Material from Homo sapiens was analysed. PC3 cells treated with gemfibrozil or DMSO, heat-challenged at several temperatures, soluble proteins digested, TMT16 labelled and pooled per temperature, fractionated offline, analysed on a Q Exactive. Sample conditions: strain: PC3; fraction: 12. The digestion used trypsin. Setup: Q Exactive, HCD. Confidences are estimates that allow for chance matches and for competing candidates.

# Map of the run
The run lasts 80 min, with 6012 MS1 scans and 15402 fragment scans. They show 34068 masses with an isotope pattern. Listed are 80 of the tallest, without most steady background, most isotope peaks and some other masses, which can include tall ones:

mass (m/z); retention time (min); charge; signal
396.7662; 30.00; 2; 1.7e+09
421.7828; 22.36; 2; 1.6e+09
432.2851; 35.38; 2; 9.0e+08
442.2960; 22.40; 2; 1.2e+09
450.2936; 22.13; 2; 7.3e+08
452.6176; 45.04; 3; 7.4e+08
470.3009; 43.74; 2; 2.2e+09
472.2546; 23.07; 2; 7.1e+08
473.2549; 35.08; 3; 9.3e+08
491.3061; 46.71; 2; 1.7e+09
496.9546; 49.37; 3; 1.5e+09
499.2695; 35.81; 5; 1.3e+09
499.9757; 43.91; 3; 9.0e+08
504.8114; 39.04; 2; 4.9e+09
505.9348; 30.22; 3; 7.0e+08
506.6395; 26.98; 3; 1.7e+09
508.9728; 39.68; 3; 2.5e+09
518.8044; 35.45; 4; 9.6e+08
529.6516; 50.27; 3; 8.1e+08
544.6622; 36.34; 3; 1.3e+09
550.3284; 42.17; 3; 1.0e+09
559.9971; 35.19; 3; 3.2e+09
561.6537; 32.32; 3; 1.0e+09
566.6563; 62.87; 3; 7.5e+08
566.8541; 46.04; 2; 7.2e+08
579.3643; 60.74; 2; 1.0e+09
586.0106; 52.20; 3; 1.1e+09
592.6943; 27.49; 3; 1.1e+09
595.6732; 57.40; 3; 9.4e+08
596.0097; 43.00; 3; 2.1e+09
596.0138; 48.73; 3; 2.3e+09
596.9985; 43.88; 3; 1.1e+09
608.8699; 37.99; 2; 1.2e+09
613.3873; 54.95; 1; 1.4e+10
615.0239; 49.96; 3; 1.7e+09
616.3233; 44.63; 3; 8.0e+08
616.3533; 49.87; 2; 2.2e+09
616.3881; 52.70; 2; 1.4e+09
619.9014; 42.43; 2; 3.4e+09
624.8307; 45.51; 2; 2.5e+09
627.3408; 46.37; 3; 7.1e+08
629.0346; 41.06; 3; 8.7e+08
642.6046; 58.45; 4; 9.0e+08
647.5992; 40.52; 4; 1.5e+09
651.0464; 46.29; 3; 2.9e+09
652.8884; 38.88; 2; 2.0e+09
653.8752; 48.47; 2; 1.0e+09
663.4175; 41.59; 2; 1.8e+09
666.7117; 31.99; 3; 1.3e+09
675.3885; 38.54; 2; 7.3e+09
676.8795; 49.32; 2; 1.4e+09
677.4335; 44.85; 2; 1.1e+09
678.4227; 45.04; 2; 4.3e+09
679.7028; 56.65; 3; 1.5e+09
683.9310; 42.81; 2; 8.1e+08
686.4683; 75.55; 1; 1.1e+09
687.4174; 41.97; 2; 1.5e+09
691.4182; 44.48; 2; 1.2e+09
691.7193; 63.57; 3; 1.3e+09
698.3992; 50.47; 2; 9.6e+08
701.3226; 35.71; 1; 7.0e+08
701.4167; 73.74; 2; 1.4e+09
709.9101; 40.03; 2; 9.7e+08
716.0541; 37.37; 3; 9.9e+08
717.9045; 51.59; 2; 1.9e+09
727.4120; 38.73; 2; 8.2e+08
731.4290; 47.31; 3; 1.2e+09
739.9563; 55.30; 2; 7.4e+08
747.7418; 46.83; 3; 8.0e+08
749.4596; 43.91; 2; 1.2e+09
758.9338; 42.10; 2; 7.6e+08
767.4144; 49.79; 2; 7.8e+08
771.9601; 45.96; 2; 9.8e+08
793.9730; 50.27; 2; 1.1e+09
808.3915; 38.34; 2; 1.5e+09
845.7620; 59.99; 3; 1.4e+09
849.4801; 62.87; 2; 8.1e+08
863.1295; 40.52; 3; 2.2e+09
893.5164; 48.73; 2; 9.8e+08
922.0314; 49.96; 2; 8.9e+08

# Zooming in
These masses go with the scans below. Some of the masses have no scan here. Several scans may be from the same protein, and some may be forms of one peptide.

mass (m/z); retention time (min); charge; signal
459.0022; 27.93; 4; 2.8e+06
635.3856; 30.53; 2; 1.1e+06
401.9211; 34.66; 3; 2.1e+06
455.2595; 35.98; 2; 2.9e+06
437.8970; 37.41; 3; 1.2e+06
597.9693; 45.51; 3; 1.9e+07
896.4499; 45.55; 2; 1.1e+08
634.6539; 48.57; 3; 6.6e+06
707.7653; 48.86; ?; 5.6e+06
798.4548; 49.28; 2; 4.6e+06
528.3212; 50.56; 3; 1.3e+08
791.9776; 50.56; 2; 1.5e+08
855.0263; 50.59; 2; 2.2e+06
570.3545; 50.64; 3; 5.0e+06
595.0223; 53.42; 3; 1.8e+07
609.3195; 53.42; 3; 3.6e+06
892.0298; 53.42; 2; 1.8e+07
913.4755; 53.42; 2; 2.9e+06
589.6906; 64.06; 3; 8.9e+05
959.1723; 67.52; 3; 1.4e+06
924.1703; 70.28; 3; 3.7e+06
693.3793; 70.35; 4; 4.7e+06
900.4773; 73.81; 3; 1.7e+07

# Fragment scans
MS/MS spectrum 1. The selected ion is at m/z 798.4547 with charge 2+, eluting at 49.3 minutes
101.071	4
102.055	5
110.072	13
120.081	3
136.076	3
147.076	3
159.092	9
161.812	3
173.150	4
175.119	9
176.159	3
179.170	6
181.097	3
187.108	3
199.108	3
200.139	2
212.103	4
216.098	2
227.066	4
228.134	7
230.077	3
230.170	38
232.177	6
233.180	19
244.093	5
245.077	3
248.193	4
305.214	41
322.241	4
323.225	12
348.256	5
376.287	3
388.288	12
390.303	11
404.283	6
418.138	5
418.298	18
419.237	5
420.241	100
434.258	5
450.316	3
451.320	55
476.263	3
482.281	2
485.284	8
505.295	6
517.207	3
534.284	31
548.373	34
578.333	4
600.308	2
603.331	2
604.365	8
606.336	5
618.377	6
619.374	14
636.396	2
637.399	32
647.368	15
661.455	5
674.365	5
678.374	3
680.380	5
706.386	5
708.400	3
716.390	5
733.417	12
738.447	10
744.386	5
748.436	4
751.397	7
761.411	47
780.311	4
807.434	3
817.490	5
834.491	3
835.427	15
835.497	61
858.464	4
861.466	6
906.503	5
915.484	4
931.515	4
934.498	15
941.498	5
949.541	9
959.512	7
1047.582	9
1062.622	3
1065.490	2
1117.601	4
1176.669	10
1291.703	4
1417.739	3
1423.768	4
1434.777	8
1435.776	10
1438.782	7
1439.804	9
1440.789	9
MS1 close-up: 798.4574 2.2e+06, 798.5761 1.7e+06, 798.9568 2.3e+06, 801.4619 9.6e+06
Assigned peaks: y1 at 451.320; y2 at 637.399; y3 at 738.447; y4 at 835.497; y5 at 949.541; y6 at 1062.622; y7 at 1176.669; b1 at 420.241; b2 at 534.284; b3 at 647.368; b4 at 761.411; b5 at 858.464; b6 at 959.512; y4-18 at 817.490; b4-17 at 744.386; b6-18 at 941.498; a3 at 619.374; a4 at 733.417; a6 at 931.515; int PT-18 at 181.097; int PT at 199.108; int NL-28 at 200.139; int NP at 212.103; int NL at 228.134; W immonium at 159.092; intact tag at 305.214
Interpretation: (tmtpro)-N(deam)NLNPTWK(tmtpro) (prob. 99%)

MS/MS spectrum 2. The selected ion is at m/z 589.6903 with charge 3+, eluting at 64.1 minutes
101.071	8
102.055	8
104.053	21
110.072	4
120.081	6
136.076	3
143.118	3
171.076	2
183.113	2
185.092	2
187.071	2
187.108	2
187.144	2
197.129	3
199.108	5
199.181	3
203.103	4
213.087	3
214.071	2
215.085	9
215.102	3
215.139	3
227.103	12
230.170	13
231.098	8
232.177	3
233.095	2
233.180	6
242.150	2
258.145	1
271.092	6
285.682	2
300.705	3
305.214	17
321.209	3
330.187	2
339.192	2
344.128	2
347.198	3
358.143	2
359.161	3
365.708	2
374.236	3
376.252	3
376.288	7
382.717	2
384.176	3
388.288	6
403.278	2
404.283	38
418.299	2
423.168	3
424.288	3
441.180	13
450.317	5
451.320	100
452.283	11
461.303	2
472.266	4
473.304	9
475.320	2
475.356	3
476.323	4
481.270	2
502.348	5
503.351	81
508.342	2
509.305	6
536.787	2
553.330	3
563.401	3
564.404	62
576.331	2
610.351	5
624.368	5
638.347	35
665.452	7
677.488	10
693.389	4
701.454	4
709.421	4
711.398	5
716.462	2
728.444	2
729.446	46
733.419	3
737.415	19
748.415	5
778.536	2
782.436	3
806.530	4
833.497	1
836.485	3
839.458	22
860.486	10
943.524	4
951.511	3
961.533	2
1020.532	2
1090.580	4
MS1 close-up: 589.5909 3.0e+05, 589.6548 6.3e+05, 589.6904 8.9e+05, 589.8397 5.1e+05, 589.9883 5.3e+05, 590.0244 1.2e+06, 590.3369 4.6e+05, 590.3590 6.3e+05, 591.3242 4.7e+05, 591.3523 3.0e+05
Assigned peaks: y1 at 451.320; y2 at 564.404; y3 at 677.488; y4 at 806.530; b1 at 404.283; b2 at 503.351; b4 at 729.446; b5 at 860.486; b6 at 961.533; b7 at 1090.580; b6-18 at 943.524; a1 at 376.288; a2 at 475.356; a4 at 701.454; int VP at 197.129; int PE-28 at 199.108; int TE-28 at 203.103; int TE-18 at 213.087; int MT-18 at 215.085; int PE at 227.103; int TE at 231.098; int MT at 233.095; int PEM at 358.143; E immonium at 102.055; M immonium at 104.053; intact tag at 305.214
Interpretation: (tmtpro)-VVPEMTEILK(tmtpro) (prob. 99%)

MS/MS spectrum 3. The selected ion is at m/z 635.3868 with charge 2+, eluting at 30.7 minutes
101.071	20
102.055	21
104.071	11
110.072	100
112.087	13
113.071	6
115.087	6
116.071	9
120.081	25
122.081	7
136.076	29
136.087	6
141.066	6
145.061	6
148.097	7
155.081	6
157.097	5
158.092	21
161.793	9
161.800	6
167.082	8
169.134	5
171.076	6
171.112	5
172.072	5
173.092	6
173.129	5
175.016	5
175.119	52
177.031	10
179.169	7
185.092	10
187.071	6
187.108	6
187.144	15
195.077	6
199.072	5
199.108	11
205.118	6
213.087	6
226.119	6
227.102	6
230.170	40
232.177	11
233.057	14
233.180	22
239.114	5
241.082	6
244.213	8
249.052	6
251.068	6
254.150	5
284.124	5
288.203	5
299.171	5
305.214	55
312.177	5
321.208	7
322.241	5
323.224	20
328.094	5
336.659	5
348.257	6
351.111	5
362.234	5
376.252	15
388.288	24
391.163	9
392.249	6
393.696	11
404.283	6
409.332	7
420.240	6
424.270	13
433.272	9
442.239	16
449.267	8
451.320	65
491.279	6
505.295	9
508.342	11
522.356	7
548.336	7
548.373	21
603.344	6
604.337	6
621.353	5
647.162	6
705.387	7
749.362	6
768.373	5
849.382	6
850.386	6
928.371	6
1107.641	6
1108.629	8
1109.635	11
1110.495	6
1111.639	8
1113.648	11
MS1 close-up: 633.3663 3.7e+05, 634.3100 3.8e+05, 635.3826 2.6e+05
Assigned peaks: none
Interpretation: unidentified

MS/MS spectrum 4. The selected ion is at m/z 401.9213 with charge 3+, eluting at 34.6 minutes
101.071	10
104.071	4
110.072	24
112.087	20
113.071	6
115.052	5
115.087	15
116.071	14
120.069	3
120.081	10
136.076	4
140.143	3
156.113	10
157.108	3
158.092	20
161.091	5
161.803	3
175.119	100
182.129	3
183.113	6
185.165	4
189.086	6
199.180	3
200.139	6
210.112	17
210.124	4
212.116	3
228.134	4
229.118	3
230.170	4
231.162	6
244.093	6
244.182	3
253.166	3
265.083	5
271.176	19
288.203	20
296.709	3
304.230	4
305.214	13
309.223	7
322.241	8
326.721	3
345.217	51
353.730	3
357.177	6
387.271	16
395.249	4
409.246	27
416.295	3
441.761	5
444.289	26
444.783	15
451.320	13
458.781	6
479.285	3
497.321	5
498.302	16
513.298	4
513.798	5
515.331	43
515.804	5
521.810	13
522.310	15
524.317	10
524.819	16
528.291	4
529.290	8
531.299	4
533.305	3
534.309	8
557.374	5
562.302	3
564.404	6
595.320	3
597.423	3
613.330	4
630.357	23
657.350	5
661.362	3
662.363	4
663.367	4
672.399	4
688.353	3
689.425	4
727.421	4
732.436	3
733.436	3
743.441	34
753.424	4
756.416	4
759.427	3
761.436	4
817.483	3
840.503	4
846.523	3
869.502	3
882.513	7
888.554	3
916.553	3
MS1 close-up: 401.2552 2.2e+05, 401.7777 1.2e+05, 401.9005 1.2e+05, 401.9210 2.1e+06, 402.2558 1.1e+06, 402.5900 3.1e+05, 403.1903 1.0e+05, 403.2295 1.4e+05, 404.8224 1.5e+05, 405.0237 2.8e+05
Assigned peaks: y1 at 175.119; y2 at 288.203; y3 at 387.271; y4 at 515.331; y5 at 630.357; y6 at 743.441; b1^2 at 231.162; b3 at 689.425; b3^2 at 345.217; b4 at 817.483; b4^2 at 409.246; b5 at 916.553; b5^2 at 458.781; y1-18 at 157.108; y1-17 at 158.092; y2-17 at 271.176; y4-18 at 497.321; y4-17 at 498.302; y5-17 at 613.330; b2-17 at 557.374; b3-17 at 672.399; a5 at 888.554; int QV-28 at 200.139; int QV at 228.134; int LD at 229.118; int DQ at 244.093; int LDQ at 357.177; Q immonium at 101.071; R-17 immonium at 112.087; intact tag at 305.214
Interpretation: (tmtpro)-RLDQVIR (prob. 99%)

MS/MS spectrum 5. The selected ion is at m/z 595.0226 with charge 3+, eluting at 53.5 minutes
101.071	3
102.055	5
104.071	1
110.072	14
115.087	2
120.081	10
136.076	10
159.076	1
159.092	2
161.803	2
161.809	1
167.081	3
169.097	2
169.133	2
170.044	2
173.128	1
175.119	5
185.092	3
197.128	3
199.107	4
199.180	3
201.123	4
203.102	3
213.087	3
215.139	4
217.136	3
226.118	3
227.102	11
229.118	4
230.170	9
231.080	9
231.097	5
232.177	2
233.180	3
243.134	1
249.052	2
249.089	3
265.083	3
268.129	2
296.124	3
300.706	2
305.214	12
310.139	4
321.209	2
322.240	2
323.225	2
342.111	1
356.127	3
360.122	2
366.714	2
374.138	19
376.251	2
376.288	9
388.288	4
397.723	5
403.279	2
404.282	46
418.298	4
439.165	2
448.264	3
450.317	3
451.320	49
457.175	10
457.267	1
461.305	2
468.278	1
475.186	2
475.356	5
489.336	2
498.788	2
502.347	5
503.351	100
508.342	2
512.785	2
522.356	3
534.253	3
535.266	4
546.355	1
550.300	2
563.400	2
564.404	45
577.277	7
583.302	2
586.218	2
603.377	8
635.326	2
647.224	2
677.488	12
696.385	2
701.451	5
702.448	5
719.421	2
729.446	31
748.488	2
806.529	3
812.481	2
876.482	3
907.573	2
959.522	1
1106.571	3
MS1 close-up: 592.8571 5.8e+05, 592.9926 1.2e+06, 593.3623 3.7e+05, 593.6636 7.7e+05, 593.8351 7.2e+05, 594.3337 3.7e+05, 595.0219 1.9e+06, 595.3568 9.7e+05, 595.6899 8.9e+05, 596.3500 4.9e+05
Compared with scan 2, this peptide measures about 16.00 Da heavier. Recurring here: scan 2's b1, b2, b4, y1, y2, y3 and y4. Moved by the same mass: scan 2's b5 to 876.482, b7 to 1106.571.
Assigned peaks: y1 at 451.320; y2 at 564.404; y3 at 677.488; y4 at 806.529; y5 at 907.573; b1 at 404.282; b2 at 503.351; b4 at 729.446; b5 at 876.482; b7 at 1106.571; b5-64 at 812.481; b6-18 at 959.522; a1 at 376.288; a2 at 475.356; a4 at 701.451; int VP-28 at 169.133; int VP at 197.128; int PE-28 at 199.107; int TE-28 at 203.102; int TE-18 at 213.087; int EI-28 at 215.139; int PE at 227.102; int M(ox)T-18 at 231.080; int TE at 231.097; int EI at 243.134; int M(ox)T at 249.089; int PEM(ox)-18 at 356.127; int PEM(ox) at 374.138; int TEIL at 457.267; int PEM(ox)T at 475.186; E immonium at 102.055; intact tag at 305.214
Interpretation: (tmtpro)-VVPEM(ox)TEILK(tmtpro) (prob. 99%)

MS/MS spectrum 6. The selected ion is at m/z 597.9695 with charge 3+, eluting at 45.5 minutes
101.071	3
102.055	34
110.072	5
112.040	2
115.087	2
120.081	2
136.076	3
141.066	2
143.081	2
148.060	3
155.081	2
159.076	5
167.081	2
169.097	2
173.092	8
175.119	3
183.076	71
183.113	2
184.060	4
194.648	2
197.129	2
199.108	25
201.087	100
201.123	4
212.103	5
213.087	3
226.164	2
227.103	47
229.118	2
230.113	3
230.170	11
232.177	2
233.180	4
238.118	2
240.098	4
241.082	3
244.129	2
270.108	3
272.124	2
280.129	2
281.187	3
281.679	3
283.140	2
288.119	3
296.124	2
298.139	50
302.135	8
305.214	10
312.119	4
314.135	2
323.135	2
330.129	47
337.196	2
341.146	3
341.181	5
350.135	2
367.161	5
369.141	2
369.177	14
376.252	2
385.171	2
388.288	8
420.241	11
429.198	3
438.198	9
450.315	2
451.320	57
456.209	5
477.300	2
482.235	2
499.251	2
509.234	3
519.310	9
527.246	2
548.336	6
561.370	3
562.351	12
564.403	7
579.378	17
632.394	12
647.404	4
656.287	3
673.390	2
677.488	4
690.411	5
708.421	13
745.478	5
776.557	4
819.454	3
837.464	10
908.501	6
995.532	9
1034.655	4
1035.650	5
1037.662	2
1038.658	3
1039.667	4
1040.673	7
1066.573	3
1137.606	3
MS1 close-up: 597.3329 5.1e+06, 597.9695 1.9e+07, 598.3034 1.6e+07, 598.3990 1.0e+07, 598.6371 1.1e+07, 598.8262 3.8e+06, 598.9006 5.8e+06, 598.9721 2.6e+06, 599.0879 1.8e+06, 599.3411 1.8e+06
Assigned peaks: y1 at 451.320; y1^2 at 226.164; y2 at 579.378; y3 at 708.421; y4 at 837.464; y5 at 908.501; y6 at 995.532; y7 at 1066.573; y8 at 1137.606; b2 at 201.087; b3 at 330.129; b4 at 429.198; y2-18 at 561.370; y2-17 at 562.351; y2-17^2 at 281.679; y3-18 at 690.411; y4-18 at 819.454; b2-18 at 183.076; b3-18 at 312.119; a1 at 102.055; a2 at 173.092; a3 at 302.135; int AA-28 at 115.087; int AS-18 at 141.066; int AA at 143.081; int AS at 159.076; int VP at 197.129; int PE-28 at 199.108; int EV-28 at 201.123; int AAS-18 at 212.103; int PE at 227.103; int EV at 229.118; int AAS at 230.113; int SAE-18 at 270.108; int EAA at 272.124; int PEA-18 at 280.129; int SAE at 288.119; int PEA at 298.139; int PEAA at 369.177; int PEAAS at 456.209; int PEAASA at 527.246; Q immonium at 101.071; intact tag at 305.214
Interpretation: (ac)-SAEVPEAASAEEQK(tmtpro) (prob. 99%)

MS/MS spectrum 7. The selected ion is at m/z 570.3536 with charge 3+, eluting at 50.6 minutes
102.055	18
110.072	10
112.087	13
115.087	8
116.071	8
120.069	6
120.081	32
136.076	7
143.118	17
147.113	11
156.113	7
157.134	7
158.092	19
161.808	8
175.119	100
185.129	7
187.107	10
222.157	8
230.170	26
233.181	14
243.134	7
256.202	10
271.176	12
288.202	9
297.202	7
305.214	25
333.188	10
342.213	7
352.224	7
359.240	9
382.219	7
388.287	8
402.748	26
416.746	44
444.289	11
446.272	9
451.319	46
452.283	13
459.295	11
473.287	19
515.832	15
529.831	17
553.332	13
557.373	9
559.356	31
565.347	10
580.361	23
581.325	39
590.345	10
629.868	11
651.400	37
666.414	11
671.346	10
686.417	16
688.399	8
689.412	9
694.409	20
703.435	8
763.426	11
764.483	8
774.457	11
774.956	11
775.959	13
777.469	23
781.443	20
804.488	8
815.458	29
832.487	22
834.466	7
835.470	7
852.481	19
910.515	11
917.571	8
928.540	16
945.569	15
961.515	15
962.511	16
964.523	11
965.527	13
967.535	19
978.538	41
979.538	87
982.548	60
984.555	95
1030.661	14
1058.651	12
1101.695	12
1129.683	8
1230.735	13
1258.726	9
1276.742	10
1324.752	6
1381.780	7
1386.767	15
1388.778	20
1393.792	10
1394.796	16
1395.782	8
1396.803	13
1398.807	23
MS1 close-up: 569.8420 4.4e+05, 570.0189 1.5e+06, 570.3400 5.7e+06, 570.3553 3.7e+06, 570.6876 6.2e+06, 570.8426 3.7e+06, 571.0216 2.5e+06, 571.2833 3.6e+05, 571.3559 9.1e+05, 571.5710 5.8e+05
Assigned peaks: y1 at 451.319; y2 at 580.361; y3 at 651.400; y4 at 764.483; b3 at 703.435; b3^2 at 352.224; b4 at 832.487; b4^2 at 416.746; b5 at 945.569; b5^2 at 473.287; b6 at 1058.651; b6^2 at 529.831; b7 at 1129.683; b7^2 at 565.347; b8 at 1258.726; b8^2 at 629.868; y8-18 at 1230.735; b2-17 at 557.373; b3-17 at 686.417; b4-17 at 815.458; b5-17 at 928.540; a4 at 804.488; a5 at 917.571; a6 at 1030.661; a7 at 1101.695; E immonium at 102.055; R-17 immonium at 112.087; intact tag at 305.214
Interpretation: (tmtpro)-RIEELLAEK(tmtpro) (prob. 99%)
Probable co-eluting peptide: (tmtpro)-FEISAIR (2+, m/z 570.34): y1 at 175.119; y2 at 288.202; y3 at 359.240; y4 at 446.272; y5 at 559.356; b2 at 581.325; y6 at 688.399; b3 at 694.409; b4 at 781.443; b5 at 852.481

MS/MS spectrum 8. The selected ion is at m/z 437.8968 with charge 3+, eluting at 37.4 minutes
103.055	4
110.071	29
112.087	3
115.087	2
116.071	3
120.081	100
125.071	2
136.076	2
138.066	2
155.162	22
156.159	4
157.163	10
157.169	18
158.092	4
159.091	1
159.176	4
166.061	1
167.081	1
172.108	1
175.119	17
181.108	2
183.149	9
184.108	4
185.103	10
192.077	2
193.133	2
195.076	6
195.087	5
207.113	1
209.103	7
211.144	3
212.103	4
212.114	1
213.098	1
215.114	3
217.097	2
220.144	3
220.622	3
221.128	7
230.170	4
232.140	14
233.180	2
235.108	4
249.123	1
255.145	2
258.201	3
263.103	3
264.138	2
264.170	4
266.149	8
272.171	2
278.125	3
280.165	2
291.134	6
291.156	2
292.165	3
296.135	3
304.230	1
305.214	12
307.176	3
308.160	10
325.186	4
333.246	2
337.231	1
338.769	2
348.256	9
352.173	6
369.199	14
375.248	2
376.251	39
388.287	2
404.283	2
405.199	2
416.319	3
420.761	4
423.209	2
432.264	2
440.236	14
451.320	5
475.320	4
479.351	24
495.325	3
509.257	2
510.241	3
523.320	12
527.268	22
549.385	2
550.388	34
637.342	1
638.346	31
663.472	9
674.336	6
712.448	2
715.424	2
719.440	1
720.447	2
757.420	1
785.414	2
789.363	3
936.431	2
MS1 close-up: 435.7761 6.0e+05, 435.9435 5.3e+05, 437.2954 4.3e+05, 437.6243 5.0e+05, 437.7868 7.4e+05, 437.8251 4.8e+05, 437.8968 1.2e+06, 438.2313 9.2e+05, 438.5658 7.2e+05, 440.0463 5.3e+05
Assigned peaks: y1 at 175.119; y2 at 232.140; y3 at 369.199; y3^2 at 185.103; y4 at 440.236; y4^2 at 220.622; y5 at 527.268; y5^2 at 264.138; y6 at 674.336; y7 at 789.363; y8 at 936.431; b1 at 376.251; b2 at 523.320; b3 at 638.346; b4 at 785.414; y1-17 at 158.092; y2-17 at 215.114; y3-17 at 352.173; y4-17 at 423.209; y5-18 at 509.257; y5-17 at 510.241; a1 at 348.256; a2 at 495.325; a4 at 757.420; int AH-28 at 181.108; int HG at 195.087; int FS-28 at 207.113; int AH at 209.103; int FS-18 at 217.097; int FS at 235.108; int FD at 263.103; int SAH-18 at 278.125; int SAH at 296.135; H immonium at 110.071; R-17 immonium at 112.087; F immonium at 120.081; intact tag at 305.214
Interpretation: (tmtpro)-AFDFSAHGR (prob. 99%)

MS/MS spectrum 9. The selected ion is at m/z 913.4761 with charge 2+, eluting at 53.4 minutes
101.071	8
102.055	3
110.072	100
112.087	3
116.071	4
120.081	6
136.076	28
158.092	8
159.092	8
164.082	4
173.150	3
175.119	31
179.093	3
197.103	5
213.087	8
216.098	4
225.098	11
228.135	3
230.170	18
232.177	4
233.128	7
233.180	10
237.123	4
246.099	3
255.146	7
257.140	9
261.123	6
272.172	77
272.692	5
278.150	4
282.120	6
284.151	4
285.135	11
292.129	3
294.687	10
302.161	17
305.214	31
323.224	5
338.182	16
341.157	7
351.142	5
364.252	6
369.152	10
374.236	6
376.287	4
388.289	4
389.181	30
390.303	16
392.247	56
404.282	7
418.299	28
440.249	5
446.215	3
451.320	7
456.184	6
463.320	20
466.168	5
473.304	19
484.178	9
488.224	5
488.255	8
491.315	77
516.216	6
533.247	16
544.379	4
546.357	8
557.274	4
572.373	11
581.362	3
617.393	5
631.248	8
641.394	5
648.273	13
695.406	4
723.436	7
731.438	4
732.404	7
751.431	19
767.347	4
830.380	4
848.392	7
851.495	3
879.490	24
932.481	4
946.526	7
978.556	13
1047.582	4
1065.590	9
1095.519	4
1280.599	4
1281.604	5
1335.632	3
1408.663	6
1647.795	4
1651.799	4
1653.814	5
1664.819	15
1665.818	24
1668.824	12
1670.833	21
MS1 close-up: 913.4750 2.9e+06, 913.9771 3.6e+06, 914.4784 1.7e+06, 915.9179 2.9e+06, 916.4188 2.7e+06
Assigned peaks: y1 at 175.119; y2 at 338.182; y5 at 767.347; y8 at 1095.519; y10 at 1280.599; y11 at 1408.663; b1 at 418.299; b2 at 546.357; b3 at 617.393; b4 at 731.438; b6 at 946.526; y1-17 at 158.092; a1 at 390.303; Q immonium at 101.071; E immonium at 102.055; R-17 immonium at 112.087; Y immonium at 136.076; W immonium at 159.092; intact tag at 305.214; y10 M+1 at 1281.604
Interpretation: (tmtpro)-LQANTNLWNEYR (prob. 99%)

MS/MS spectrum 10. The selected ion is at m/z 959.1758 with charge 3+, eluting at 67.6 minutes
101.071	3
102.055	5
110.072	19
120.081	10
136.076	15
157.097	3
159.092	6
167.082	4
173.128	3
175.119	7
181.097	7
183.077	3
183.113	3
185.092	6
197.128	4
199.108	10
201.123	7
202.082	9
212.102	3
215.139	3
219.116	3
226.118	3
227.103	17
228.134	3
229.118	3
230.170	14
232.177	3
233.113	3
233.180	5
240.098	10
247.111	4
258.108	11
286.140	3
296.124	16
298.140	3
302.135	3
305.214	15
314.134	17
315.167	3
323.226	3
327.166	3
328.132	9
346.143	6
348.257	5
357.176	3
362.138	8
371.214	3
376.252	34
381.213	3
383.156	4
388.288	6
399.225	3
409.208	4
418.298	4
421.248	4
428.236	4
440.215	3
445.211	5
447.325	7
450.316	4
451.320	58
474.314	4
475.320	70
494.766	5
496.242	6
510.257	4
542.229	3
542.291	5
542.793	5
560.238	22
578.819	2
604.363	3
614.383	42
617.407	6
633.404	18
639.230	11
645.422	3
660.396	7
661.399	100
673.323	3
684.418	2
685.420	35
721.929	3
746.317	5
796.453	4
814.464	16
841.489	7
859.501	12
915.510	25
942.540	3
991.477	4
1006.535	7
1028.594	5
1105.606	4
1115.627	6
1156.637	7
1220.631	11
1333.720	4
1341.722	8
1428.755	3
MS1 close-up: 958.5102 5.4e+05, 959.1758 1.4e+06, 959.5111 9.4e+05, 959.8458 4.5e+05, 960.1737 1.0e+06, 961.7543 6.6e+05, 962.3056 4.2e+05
Assigned peaks: y1 at 451.320; y2 at 614.383; y3 at 685.420; y4 at 814.464; y5 at 915.510; y6 at 1028.594; y7 at 1115.627; y9 at 1341.722; y10 at 1428.755; b1 at 376.252; b2 at 475.320; b3 at 661.399; b5 at 859.501; b6 at 1006.535; b7 at 1105.606; b8 at 1220.631; b9 at 1333.720; y4-18 at 796.453; y4-17^2 at 399.225; b5-18 at 841.489; b6-64 at 942.540; b8-64 at 1156.637; a1 at 348.257; a2 at 447.325; a3 at 633.404; int SP-28 at 157.097; int SP-18 at 167.082; int SL-28 at 173.128; int PT-18 at 181.097; int SL-18 at 183.113; int SP at 185.092; int LT-18 at 197.128; int PT at 199.108; int SL at 201.123; int NS at 202.082; int LT at 215.139; int M(ox)V-28 at 219.116; int PE at 227.103; int IN at 228.134; int DI at 229.118; int M(ox)V at 247.111; int SPE-18 at 296.124; int TEA at 302.135; int SPE at 314.134; int INS at 315.167; int PTM(ox)-18 at 328.132; int PTM(ox) at 346.143; int M(ox)VD at 362.138; int PTM(ox)V at 445.211; int PTM(ox)VD at 560.238; int PTM(ox)VDI at 673.323; E immonium at 102.055; Y immonium at 136.076; W immonium at 159.092; intact tag at 305.214
Interpretation: (tmtpro)-AVWPTM(ox)VDINSPESLTEAYK(tmtpro) (prob. 99%)

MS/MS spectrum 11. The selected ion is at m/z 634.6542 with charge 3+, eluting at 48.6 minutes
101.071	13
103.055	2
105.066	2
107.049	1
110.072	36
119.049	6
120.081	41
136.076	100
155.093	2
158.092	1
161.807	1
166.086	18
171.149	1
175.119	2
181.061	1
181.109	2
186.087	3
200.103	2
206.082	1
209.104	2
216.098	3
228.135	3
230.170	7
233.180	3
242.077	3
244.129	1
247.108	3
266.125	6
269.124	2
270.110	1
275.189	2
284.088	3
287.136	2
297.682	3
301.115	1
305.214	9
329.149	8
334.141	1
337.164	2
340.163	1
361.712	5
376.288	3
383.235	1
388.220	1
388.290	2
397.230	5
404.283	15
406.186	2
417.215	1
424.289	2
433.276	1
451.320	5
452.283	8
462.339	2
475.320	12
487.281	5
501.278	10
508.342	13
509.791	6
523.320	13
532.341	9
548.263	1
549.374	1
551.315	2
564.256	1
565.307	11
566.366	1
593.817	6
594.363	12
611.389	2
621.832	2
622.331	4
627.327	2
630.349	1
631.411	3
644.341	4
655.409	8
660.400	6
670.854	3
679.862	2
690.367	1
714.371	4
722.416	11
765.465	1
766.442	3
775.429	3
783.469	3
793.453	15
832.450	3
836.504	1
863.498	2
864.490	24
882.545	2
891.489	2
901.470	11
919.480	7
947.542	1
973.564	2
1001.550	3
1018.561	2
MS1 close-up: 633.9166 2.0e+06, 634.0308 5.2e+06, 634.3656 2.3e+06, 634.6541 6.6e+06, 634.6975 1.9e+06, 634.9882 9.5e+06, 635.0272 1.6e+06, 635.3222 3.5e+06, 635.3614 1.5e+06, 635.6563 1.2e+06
Assigned peaks: y1 at 166.086; y2 at 329.149; b1 at 452.283; b2 at 523.320; b3 at 594.363; b4 at 722.416; b5 at 793.453; b6 at 864.490; b7 at 1001.550; b7^2 at 501.278; b8^2 at 565.307; b9^2 at 593.817; b10^2 at 644.341; b11^2 at 679.862; b11-18^2 at 670.854; b12-18^2 at 714.371; a1 at 424.289; a3 at 566.366; int QG-28 at 158.092; int AH-28 at 181.109; int QG at 186.087; int AQ at 200.103; int AH at 209.104; int SQ at 216.098; int HQ at 266.125; int QGT-18 at 269.124; int QGT at 287.136; int AHQ at 337.164; Q immonium at 101.071; H immonium at 110.072; F immonium at 120.081; Y immonium at 136.076; intact tag at 305.214
Interpretation: (tmtpro)-FAAQAAHQGTASQYF (prob. 99%)

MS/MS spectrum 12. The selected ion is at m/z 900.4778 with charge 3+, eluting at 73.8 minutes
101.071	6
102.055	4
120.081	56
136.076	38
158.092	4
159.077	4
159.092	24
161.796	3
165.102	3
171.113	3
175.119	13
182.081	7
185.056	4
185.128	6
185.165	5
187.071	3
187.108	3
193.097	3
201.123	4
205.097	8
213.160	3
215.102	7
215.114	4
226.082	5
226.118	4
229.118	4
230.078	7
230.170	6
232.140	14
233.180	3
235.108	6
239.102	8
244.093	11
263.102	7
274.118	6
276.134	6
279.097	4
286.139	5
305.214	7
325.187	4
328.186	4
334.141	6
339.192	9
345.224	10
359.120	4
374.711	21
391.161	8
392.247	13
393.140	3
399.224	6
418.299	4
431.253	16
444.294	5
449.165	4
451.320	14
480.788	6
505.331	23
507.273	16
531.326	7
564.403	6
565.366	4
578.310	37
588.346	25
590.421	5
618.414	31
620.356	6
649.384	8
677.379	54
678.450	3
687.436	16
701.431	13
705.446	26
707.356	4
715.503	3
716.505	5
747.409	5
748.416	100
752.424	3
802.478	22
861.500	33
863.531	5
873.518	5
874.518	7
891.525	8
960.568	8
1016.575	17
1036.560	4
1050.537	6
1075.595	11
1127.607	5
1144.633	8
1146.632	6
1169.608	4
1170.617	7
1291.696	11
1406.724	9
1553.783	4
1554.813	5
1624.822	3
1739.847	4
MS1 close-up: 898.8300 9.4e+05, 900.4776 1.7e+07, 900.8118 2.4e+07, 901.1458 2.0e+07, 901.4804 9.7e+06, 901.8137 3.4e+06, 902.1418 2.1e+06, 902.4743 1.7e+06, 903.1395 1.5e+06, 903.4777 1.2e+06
Assigned peaks: y1 at 175.119; y2 at 232.140; y3 at 345.224; y4 at 444.294; y5 at 531.326; y6 at 588.346; y7 at 701.431; y8 at 802.478; y10 at 1016.575; y11 at 1144.633; y12 at 1291.696; y13 at 1406.724; y14 at 1553.783; y15 at 1624.822; y16 at 1739.847; b1 at 392.247; b2 at 507.273; b3 at 578.310; b4 at 677.379; b5 at 748.416; b6 at 861.500; b7 at 960.568; b8 at 1075.595; b9 at 1146.632; y1-17 at 158.092; y2-17 at 215.114; y11-17 at 1127.607; a4 at 649.384; int DA-28 at 159.077; int AV at 171.113; int AL at 185.128; int LV-28 at 185.165; int DA at 187.071; int SV at 187.108; int VT at 201.123; int LV at 213.160; int VD at 215.102; int FD-28 at 235.108; int QD at 244.093; int FD at 263.102; int FQ at 276.134; int DAV at 286.139; int LVD at 328.186; int DAF at 334.141; int DFQ at 391.161; int ALVD at 399.224; int DAFD at 449.165; Q immonium at 101.071; F immonium at 120.081; intact tag at 305.214
Interpretation: (tmtpro)-SDAVALVDAFDFQDVTLGSVLGR (prob. 99%)

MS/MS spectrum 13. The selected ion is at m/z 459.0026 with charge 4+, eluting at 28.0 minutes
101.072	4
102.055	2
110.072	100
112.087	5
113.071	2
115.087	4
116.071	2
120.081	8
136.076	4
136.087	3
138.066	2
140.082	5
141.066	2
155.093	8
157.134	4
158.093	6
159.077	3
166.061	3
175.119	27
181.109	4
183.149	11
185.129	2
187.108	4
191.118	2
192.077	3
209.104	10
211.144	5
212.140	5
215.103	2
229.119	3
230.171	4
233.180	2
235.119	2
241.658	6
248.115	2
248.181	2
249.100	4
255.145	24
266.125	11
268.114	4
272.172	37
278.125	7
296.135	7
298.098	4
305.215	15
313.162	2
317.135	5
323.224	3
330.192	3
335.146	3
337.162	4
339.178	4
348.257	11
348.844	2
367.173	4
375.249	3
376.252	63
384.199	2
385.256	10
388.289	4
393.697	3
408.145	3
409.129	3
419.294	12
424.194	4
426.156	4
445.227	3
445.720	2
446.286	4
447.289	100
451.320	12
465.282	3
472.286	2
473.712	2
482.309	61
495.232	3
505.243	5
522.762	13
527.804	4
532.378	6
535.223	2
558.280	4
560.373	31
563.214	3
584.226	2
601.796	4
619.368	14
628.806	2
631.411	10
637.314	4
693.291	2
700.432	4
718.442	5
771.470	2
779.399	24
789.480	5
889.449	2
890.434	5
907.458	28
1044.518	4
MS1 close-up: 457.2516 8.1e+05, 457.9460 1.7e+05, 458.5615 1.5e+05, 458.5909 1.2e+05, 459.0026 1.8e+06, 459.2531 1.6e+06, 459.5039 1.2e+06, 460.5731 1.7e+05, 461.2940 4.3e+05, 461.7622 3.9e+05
Assigned peaks: y1 at 175.119; y2 at 272.172; y3 at 385.256; y4 at 482.309; y4^2 at 241.658; y5 at 619.368; y6 at 779.399; y7 at 907.458; y8 at 1044.518; y8^2 at 522.762; y8^3 at 348.844; y9^2 at 558.280; y10^2 at 601.796; y11^2 at 637.314; b1 at 376.252; b2 at 447.289; b3 at 560.373; b4 at 631.411; b5 at 718.442; b6 at 789.480; b8^2 at 527.804; y1-17 at 158.093; y2-17 at 255.145; y4-17 at 465.282; y7-17 at 890.434; y7-17^2 at 445.720; y11-17^2 at 628.806; b5-18 at 700.432; b6-18 at 771.470; a1 at 348.257; a2 at 419.294; a3 at 532.378; int AS-18 at 141.066; int AL-28 at 157.134; int AS at 159.077; int AH-28 at 181.109; int PL-28 at 183.149; int AL at 185.129; int AH at 209.104; int PL at 211.144; int HP at 235.119; int HQ at 266.125; int SAH-18 at 278.125; int SAH at 296.135; int C(cam)H at 298.098; int AHQ at 337.162; int ASAH at 367.173; int SAHQ at 424.194; int HQC(cam) at 426.156; int HQC(cam)H at 563.214; Q immonium at 101.072; H immonium at 110.072; R-17 immonium at 112.087; intact tag at 305.215
Interpretation: (tmtpro)-AALASAHQC(cam)HPLPR (prob. 99%)

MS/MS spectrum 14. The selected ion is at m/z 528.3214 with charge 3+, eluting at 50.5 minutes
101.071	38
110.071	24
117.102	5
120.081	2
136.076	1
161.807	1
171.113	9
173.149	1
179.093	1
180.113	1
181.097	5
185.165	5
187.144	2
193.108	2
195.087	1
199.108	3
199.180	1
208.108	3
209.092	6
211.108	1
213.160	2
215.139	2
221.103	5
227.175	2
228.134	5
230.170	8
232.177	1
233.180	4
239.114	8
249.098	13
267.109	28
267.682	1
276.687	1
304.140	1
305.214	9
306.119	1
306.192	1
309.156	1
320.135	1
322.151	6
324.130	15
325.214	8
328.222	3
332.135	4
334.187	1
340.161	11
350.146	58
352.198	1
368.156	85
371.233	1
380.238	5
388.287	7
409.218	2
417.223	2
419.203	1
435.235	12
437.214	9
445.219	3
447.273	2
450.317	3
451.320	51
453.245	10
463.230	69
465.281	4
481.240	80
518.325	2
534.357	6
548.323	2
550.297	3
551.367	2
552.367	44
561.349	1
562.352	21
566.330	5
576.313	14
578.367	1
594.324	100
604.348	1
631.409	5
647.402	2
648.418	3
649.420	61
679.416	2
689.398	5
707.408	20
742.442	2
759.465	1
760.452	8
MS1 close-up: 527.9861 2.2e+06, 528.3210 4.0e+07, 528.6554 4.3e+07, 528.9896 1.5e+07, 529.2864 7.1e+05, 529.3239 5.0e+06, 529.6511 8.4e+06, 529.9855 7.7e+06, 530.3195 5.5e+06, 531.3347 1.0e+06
Assigned peaks: y1 at 451.320; y2 at 552.367; y2^2 at 276.687; y3 at 649.420; y3^2 at 325.214; b2 at 267.109; b3 at 368.156; b4 at 481.240; b5 at 594.324; b6 at 707.408; y2-18 at 534.357; y2-18^2 at 267.682; y3-18 at 631.409; y4-18 at 759.465; y4-17 at 760.452; y4-18^2 at 380.238; b2-18 at 249.098; b3-18 at 350.146; b4-18 at 463.230; b5-18 at 576.313; b6-18 at 689.398; a2 at 239.114; a3 at 340.161; a4 at 453.245; a5 at 566.330; a6 at 679.416; int PT-28 at 171.113; int PT-18 at 181.097; int LV-28 at 185.165; int TI-28 at 187.144; int PT at 199.108; int IL-28 at 199.180; int LV at 213.160; int TI at 215.139; int IL at 227.175; int VQ at 228.134; int TIL at 328.222; int HTI-18 at 334.187; int HTI at 352.198; int HTIL at 465.281; Q immonium at 101.071; H immonium at 110.071; intact tag at 305.214
Interpretation: (ac)-SHTILLVQPTK(tmtpro) (prob. 99%)

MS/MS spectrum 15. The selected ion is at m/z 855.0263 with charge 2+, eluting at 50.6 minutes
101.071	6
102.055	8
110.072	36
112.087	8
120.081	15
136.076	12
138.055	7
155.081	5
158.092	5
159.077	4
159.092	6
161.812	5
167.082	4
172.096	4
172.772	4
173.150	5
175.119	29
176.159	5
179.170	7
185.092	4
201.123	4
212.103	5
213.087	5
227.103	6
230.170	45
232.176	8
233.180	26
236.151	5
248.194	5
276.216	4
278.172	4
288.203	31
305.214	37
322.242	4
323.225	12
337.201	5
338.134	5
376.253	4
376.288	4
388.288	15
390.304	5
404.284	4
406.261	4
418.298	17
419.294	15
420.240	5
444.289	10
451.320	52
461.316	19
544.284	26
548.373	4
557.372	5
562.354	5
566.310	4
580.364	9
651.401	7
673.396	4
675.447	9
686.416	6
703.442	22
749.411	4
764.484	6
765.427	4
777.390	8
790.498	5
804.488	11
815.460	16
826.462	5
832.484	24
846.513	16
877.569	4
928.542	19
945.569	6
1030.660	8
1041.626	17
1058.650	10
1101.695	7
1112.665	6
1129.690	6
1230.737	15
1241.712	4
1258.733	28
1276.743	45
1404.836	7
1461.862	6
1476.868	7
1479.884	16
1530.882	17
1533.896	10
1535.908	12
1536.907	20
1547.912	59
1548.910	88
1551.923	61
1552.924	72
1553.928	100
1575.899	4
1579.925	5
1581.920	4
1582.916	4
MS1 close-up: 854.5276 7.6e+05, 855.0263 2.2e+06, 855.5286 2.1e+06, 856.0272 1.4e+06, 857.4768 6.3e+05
The same neutral mass as scan 7, at another charge and at about the same time. Shared peaks include that scan's b5, b6, b7, b8, y1, y2, y3 and y4.
Assigned peaks: y1 at 451.320; y2 at 580.364; y3 at 651.401; y4 at 764.484; y5 at 877.569; b1 at 461.316; b3 at 703.442; b4 at 832.484; b5 at 945.569; b6 at 1058.650; b7 at 1129.690; b8 at 1258.733; y2-18 at 562.354; y8-18 at 1230.737; b2-17 at 557.372; b3-17 at 686.416; b4-17 at 815.460; b5-17 at 928.542; b6-17 at 1041.626; b7-17 at 1112.665; b8-17 at 1241.712; a3 at 675.447; a4 at 804.488; a6 at 1030.660; a7 at 1101.695; precursor-17^2 at 846.513; E immonium at 102.055; R-17 immonium at 112.087; intact tag at 305.214
Interpretation: (tmtpro)-RIEELLAEK(tmtpro) (prob. 99%)

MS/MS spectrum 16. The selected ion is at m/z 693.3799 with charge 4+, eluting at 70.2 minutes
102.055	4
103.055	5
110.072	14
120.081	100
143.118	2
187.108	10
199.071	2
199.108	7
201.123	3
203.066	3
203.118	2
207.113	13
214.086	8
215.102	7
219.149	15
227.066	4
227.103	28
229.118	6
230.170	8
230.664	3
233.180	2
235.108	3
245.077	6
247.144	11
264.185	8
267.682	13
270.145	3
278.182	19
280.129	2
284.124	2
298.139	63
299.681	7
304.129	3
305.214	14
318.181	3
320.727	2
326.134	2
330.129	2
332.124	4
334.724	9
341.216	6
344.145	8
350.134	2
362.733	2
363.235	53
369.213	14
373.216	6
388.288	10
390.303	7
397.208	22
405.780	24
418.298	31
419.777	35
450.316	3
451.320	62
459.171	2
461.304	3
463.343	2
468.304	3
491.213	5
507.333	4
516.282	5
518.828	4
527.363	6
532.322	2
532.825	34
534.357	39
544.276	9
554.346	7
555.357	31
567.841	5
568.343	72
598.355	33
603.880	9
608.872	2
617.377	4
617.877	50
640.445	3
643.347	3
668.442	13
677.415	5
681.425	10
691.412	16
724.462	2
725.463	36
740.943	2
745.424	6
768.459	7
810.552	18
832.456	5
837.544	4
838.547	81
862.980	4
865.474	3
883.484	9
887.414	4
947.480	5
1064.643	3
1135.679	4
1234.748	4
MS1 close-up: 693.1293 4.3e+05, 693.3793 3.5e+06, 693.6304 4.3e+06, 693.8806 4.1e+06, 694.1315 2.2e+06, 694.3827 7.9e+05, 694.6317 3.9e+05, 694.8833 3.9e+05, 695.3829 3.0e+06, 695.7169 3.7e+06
Assigned peaks: y1 at 451.320; y2 at 598.355; y2^2 at 299.681; y3 at 745.424; y3^2 at 373.216; y4 at 832.456; y5 at 947.480; b1 at 418.298; b2 at 555.357; b2^2 at 278.182; b3 at 668.442; b3^2 at 334.724; b4 at 725.463; b4^2 at 363.235; b5 at 838.547; b5^2 at 419.777; b6^2 at 468.304; b7 at 1064.643; b7^2 at 532.825; b8 at 1135.679; b8^2 at 568.343; b9 at 1234.748; b9^2 at 617.877; b10^2 at 691.412; b11^2 at 740.943; b13^2 at 862.980; y2-64 at 534.357; y2-64^2 at 267.682; y3-64 at 681.425; y3-64^2 at 341.216; y4-64 at 768.459; y5-64 at 883.484; b9-18^2 at 608.872; a1 at 390.303; a2 at 527.363; a3 at 640.445; a5 at 810.552; int DV-28 at 187.108; int PE-28 at 199.108; int VE-28 at 201.123; int DS at 203.066; int SF-28 at 207.113; int DV at 215.102; int VF-28 at 219.149; int ED-18 at 227.066; int PE at 227.103; int VE at 229.118; int SF at 235.108; int ED at 245.077; int VF at 247.144; int PEA-18 at 280.129; int PEA at 298.139; int AVF at 318.181; int VED-18 at 326.134; int DVD at 330.129; int DSF-18 at 332.124; int VED at 344.145; int DSF at 350.134; int GIPE at 397.208; int EDVD at 459.171; int FVED at 491.213; int PEAVF at 544.276; int PEAVFV at 643.347; E immonium at 102.055; H immonium at 110.072; F immonium at 120.081; intact tag at 305.214
Interpretation: (tmtpro)-LHLGIPEAVFVEDVDSFM(ox)K(tmtpro) (prob. 99%)

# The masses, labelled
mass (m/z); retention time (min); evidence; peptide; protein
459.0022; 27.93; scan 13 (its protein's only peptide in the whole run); (tmtpro)-AALASAHQC(cam)HPLPR; UCKL1 (rests on one peptide)
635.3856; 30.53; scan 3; no label; -
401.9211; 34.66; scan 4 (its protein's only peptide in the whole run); (tmtpro)-RLDQVIR; CCDC91 (rests on one peptide)
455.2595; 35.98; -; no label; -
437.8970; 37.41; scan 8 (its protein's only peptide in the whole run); (tmtpro)-AFDFSAHGR; PUS3 (rests on one peptide)
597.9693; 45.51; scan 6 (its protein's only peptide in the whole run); (ac)-SAEVPEAASAEEQK(tmtpro); ARPP19 (rests on one peptide)
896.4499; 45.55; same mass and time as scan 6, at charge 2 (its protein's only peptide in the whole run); (ac)-SAEVPEAASAEEQK(tmtpro); ARPP19 (rests on one peptide)
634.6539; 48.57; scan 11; (tmtpro)-FAAQAAHQGTASQYF; CPNE1
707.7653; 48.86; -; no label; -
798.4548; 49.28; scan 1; (tmtpro)-N(deam)NLNPTWK(tmtpro); CPNE1
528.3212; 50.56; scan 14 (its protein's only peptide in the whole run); (ac)-SHTILLVQPTK(tmtpro); ERH (rests on one peptide)
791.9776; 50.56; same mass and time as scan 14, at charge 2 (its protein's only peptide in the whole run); (ac)-SHTILLVQPTK(tmtpro); ERH (rests on one peptide)
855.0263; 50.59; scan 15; (tmtpro)-RIEELLAEK(tmtpro); UBA3
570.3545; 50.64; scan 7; (tmtpro)-RIEELLAEK(tmtpro); UBA3
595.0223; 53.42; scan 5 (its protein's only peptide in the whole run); (tmtpro)-VVPEM(ox)TEILK(tmtpro); ETFA (rests on one peptide)
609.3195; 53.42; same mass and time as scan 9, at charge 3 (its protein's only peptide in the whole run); (tmtpro)-LQANTNLWNEYR; EPM2AIP1 (rests on one peptide)
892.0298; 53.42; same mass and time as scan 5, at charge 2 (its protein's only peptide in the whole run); (tmtpro)-VVPEM(ox)TEILK(tmtpro); ETFA (rests on one peptide)
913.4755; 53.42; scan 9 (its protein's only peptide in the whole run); (tmtpro)-LQANTNLWNEYR; EPM2AIP1 (rests on one peptide)
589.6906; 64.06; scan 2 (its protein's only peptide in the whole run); (tmtpro)-VVPEMTEILK(tmtpro); ETFA (rests on one peptide)
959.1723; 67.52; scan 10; (tmtpro)-AVWPTM(ox)VDINSPESLTEAYK(tmtpro); ACOX1
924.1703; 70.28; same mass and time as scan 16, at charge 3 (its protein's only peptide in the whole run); (tmtpro)-LHLGIPEAVFVEDVDSFM(ox)K(tmtpro); VBP1 (rests on one peptide)
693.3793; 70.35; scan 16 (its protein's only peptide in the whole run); (tmtpro)-LHLGIPEAVFVEDVDSFM(ox)K(tmtpro); VBP1 (rests on one peptide)
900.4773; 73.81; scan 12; (tmtpro)-SDAVALVDAFDFQDVTLGSVLGR; ACOX1

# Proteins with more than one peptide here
- Scans 1 and 11: 2 peptides of Copine-1 (CPNE1, Q99829). These scans cover residues 183-190 and 401-415 of its 537 residues.
- Scans 10 and 12: 2 peptides of Peroxisomal acyl-coenzyme A oxidase 1 (ACOX1, Q15067). These scans cover residues 469-488 and 601-623 of its 660 residues.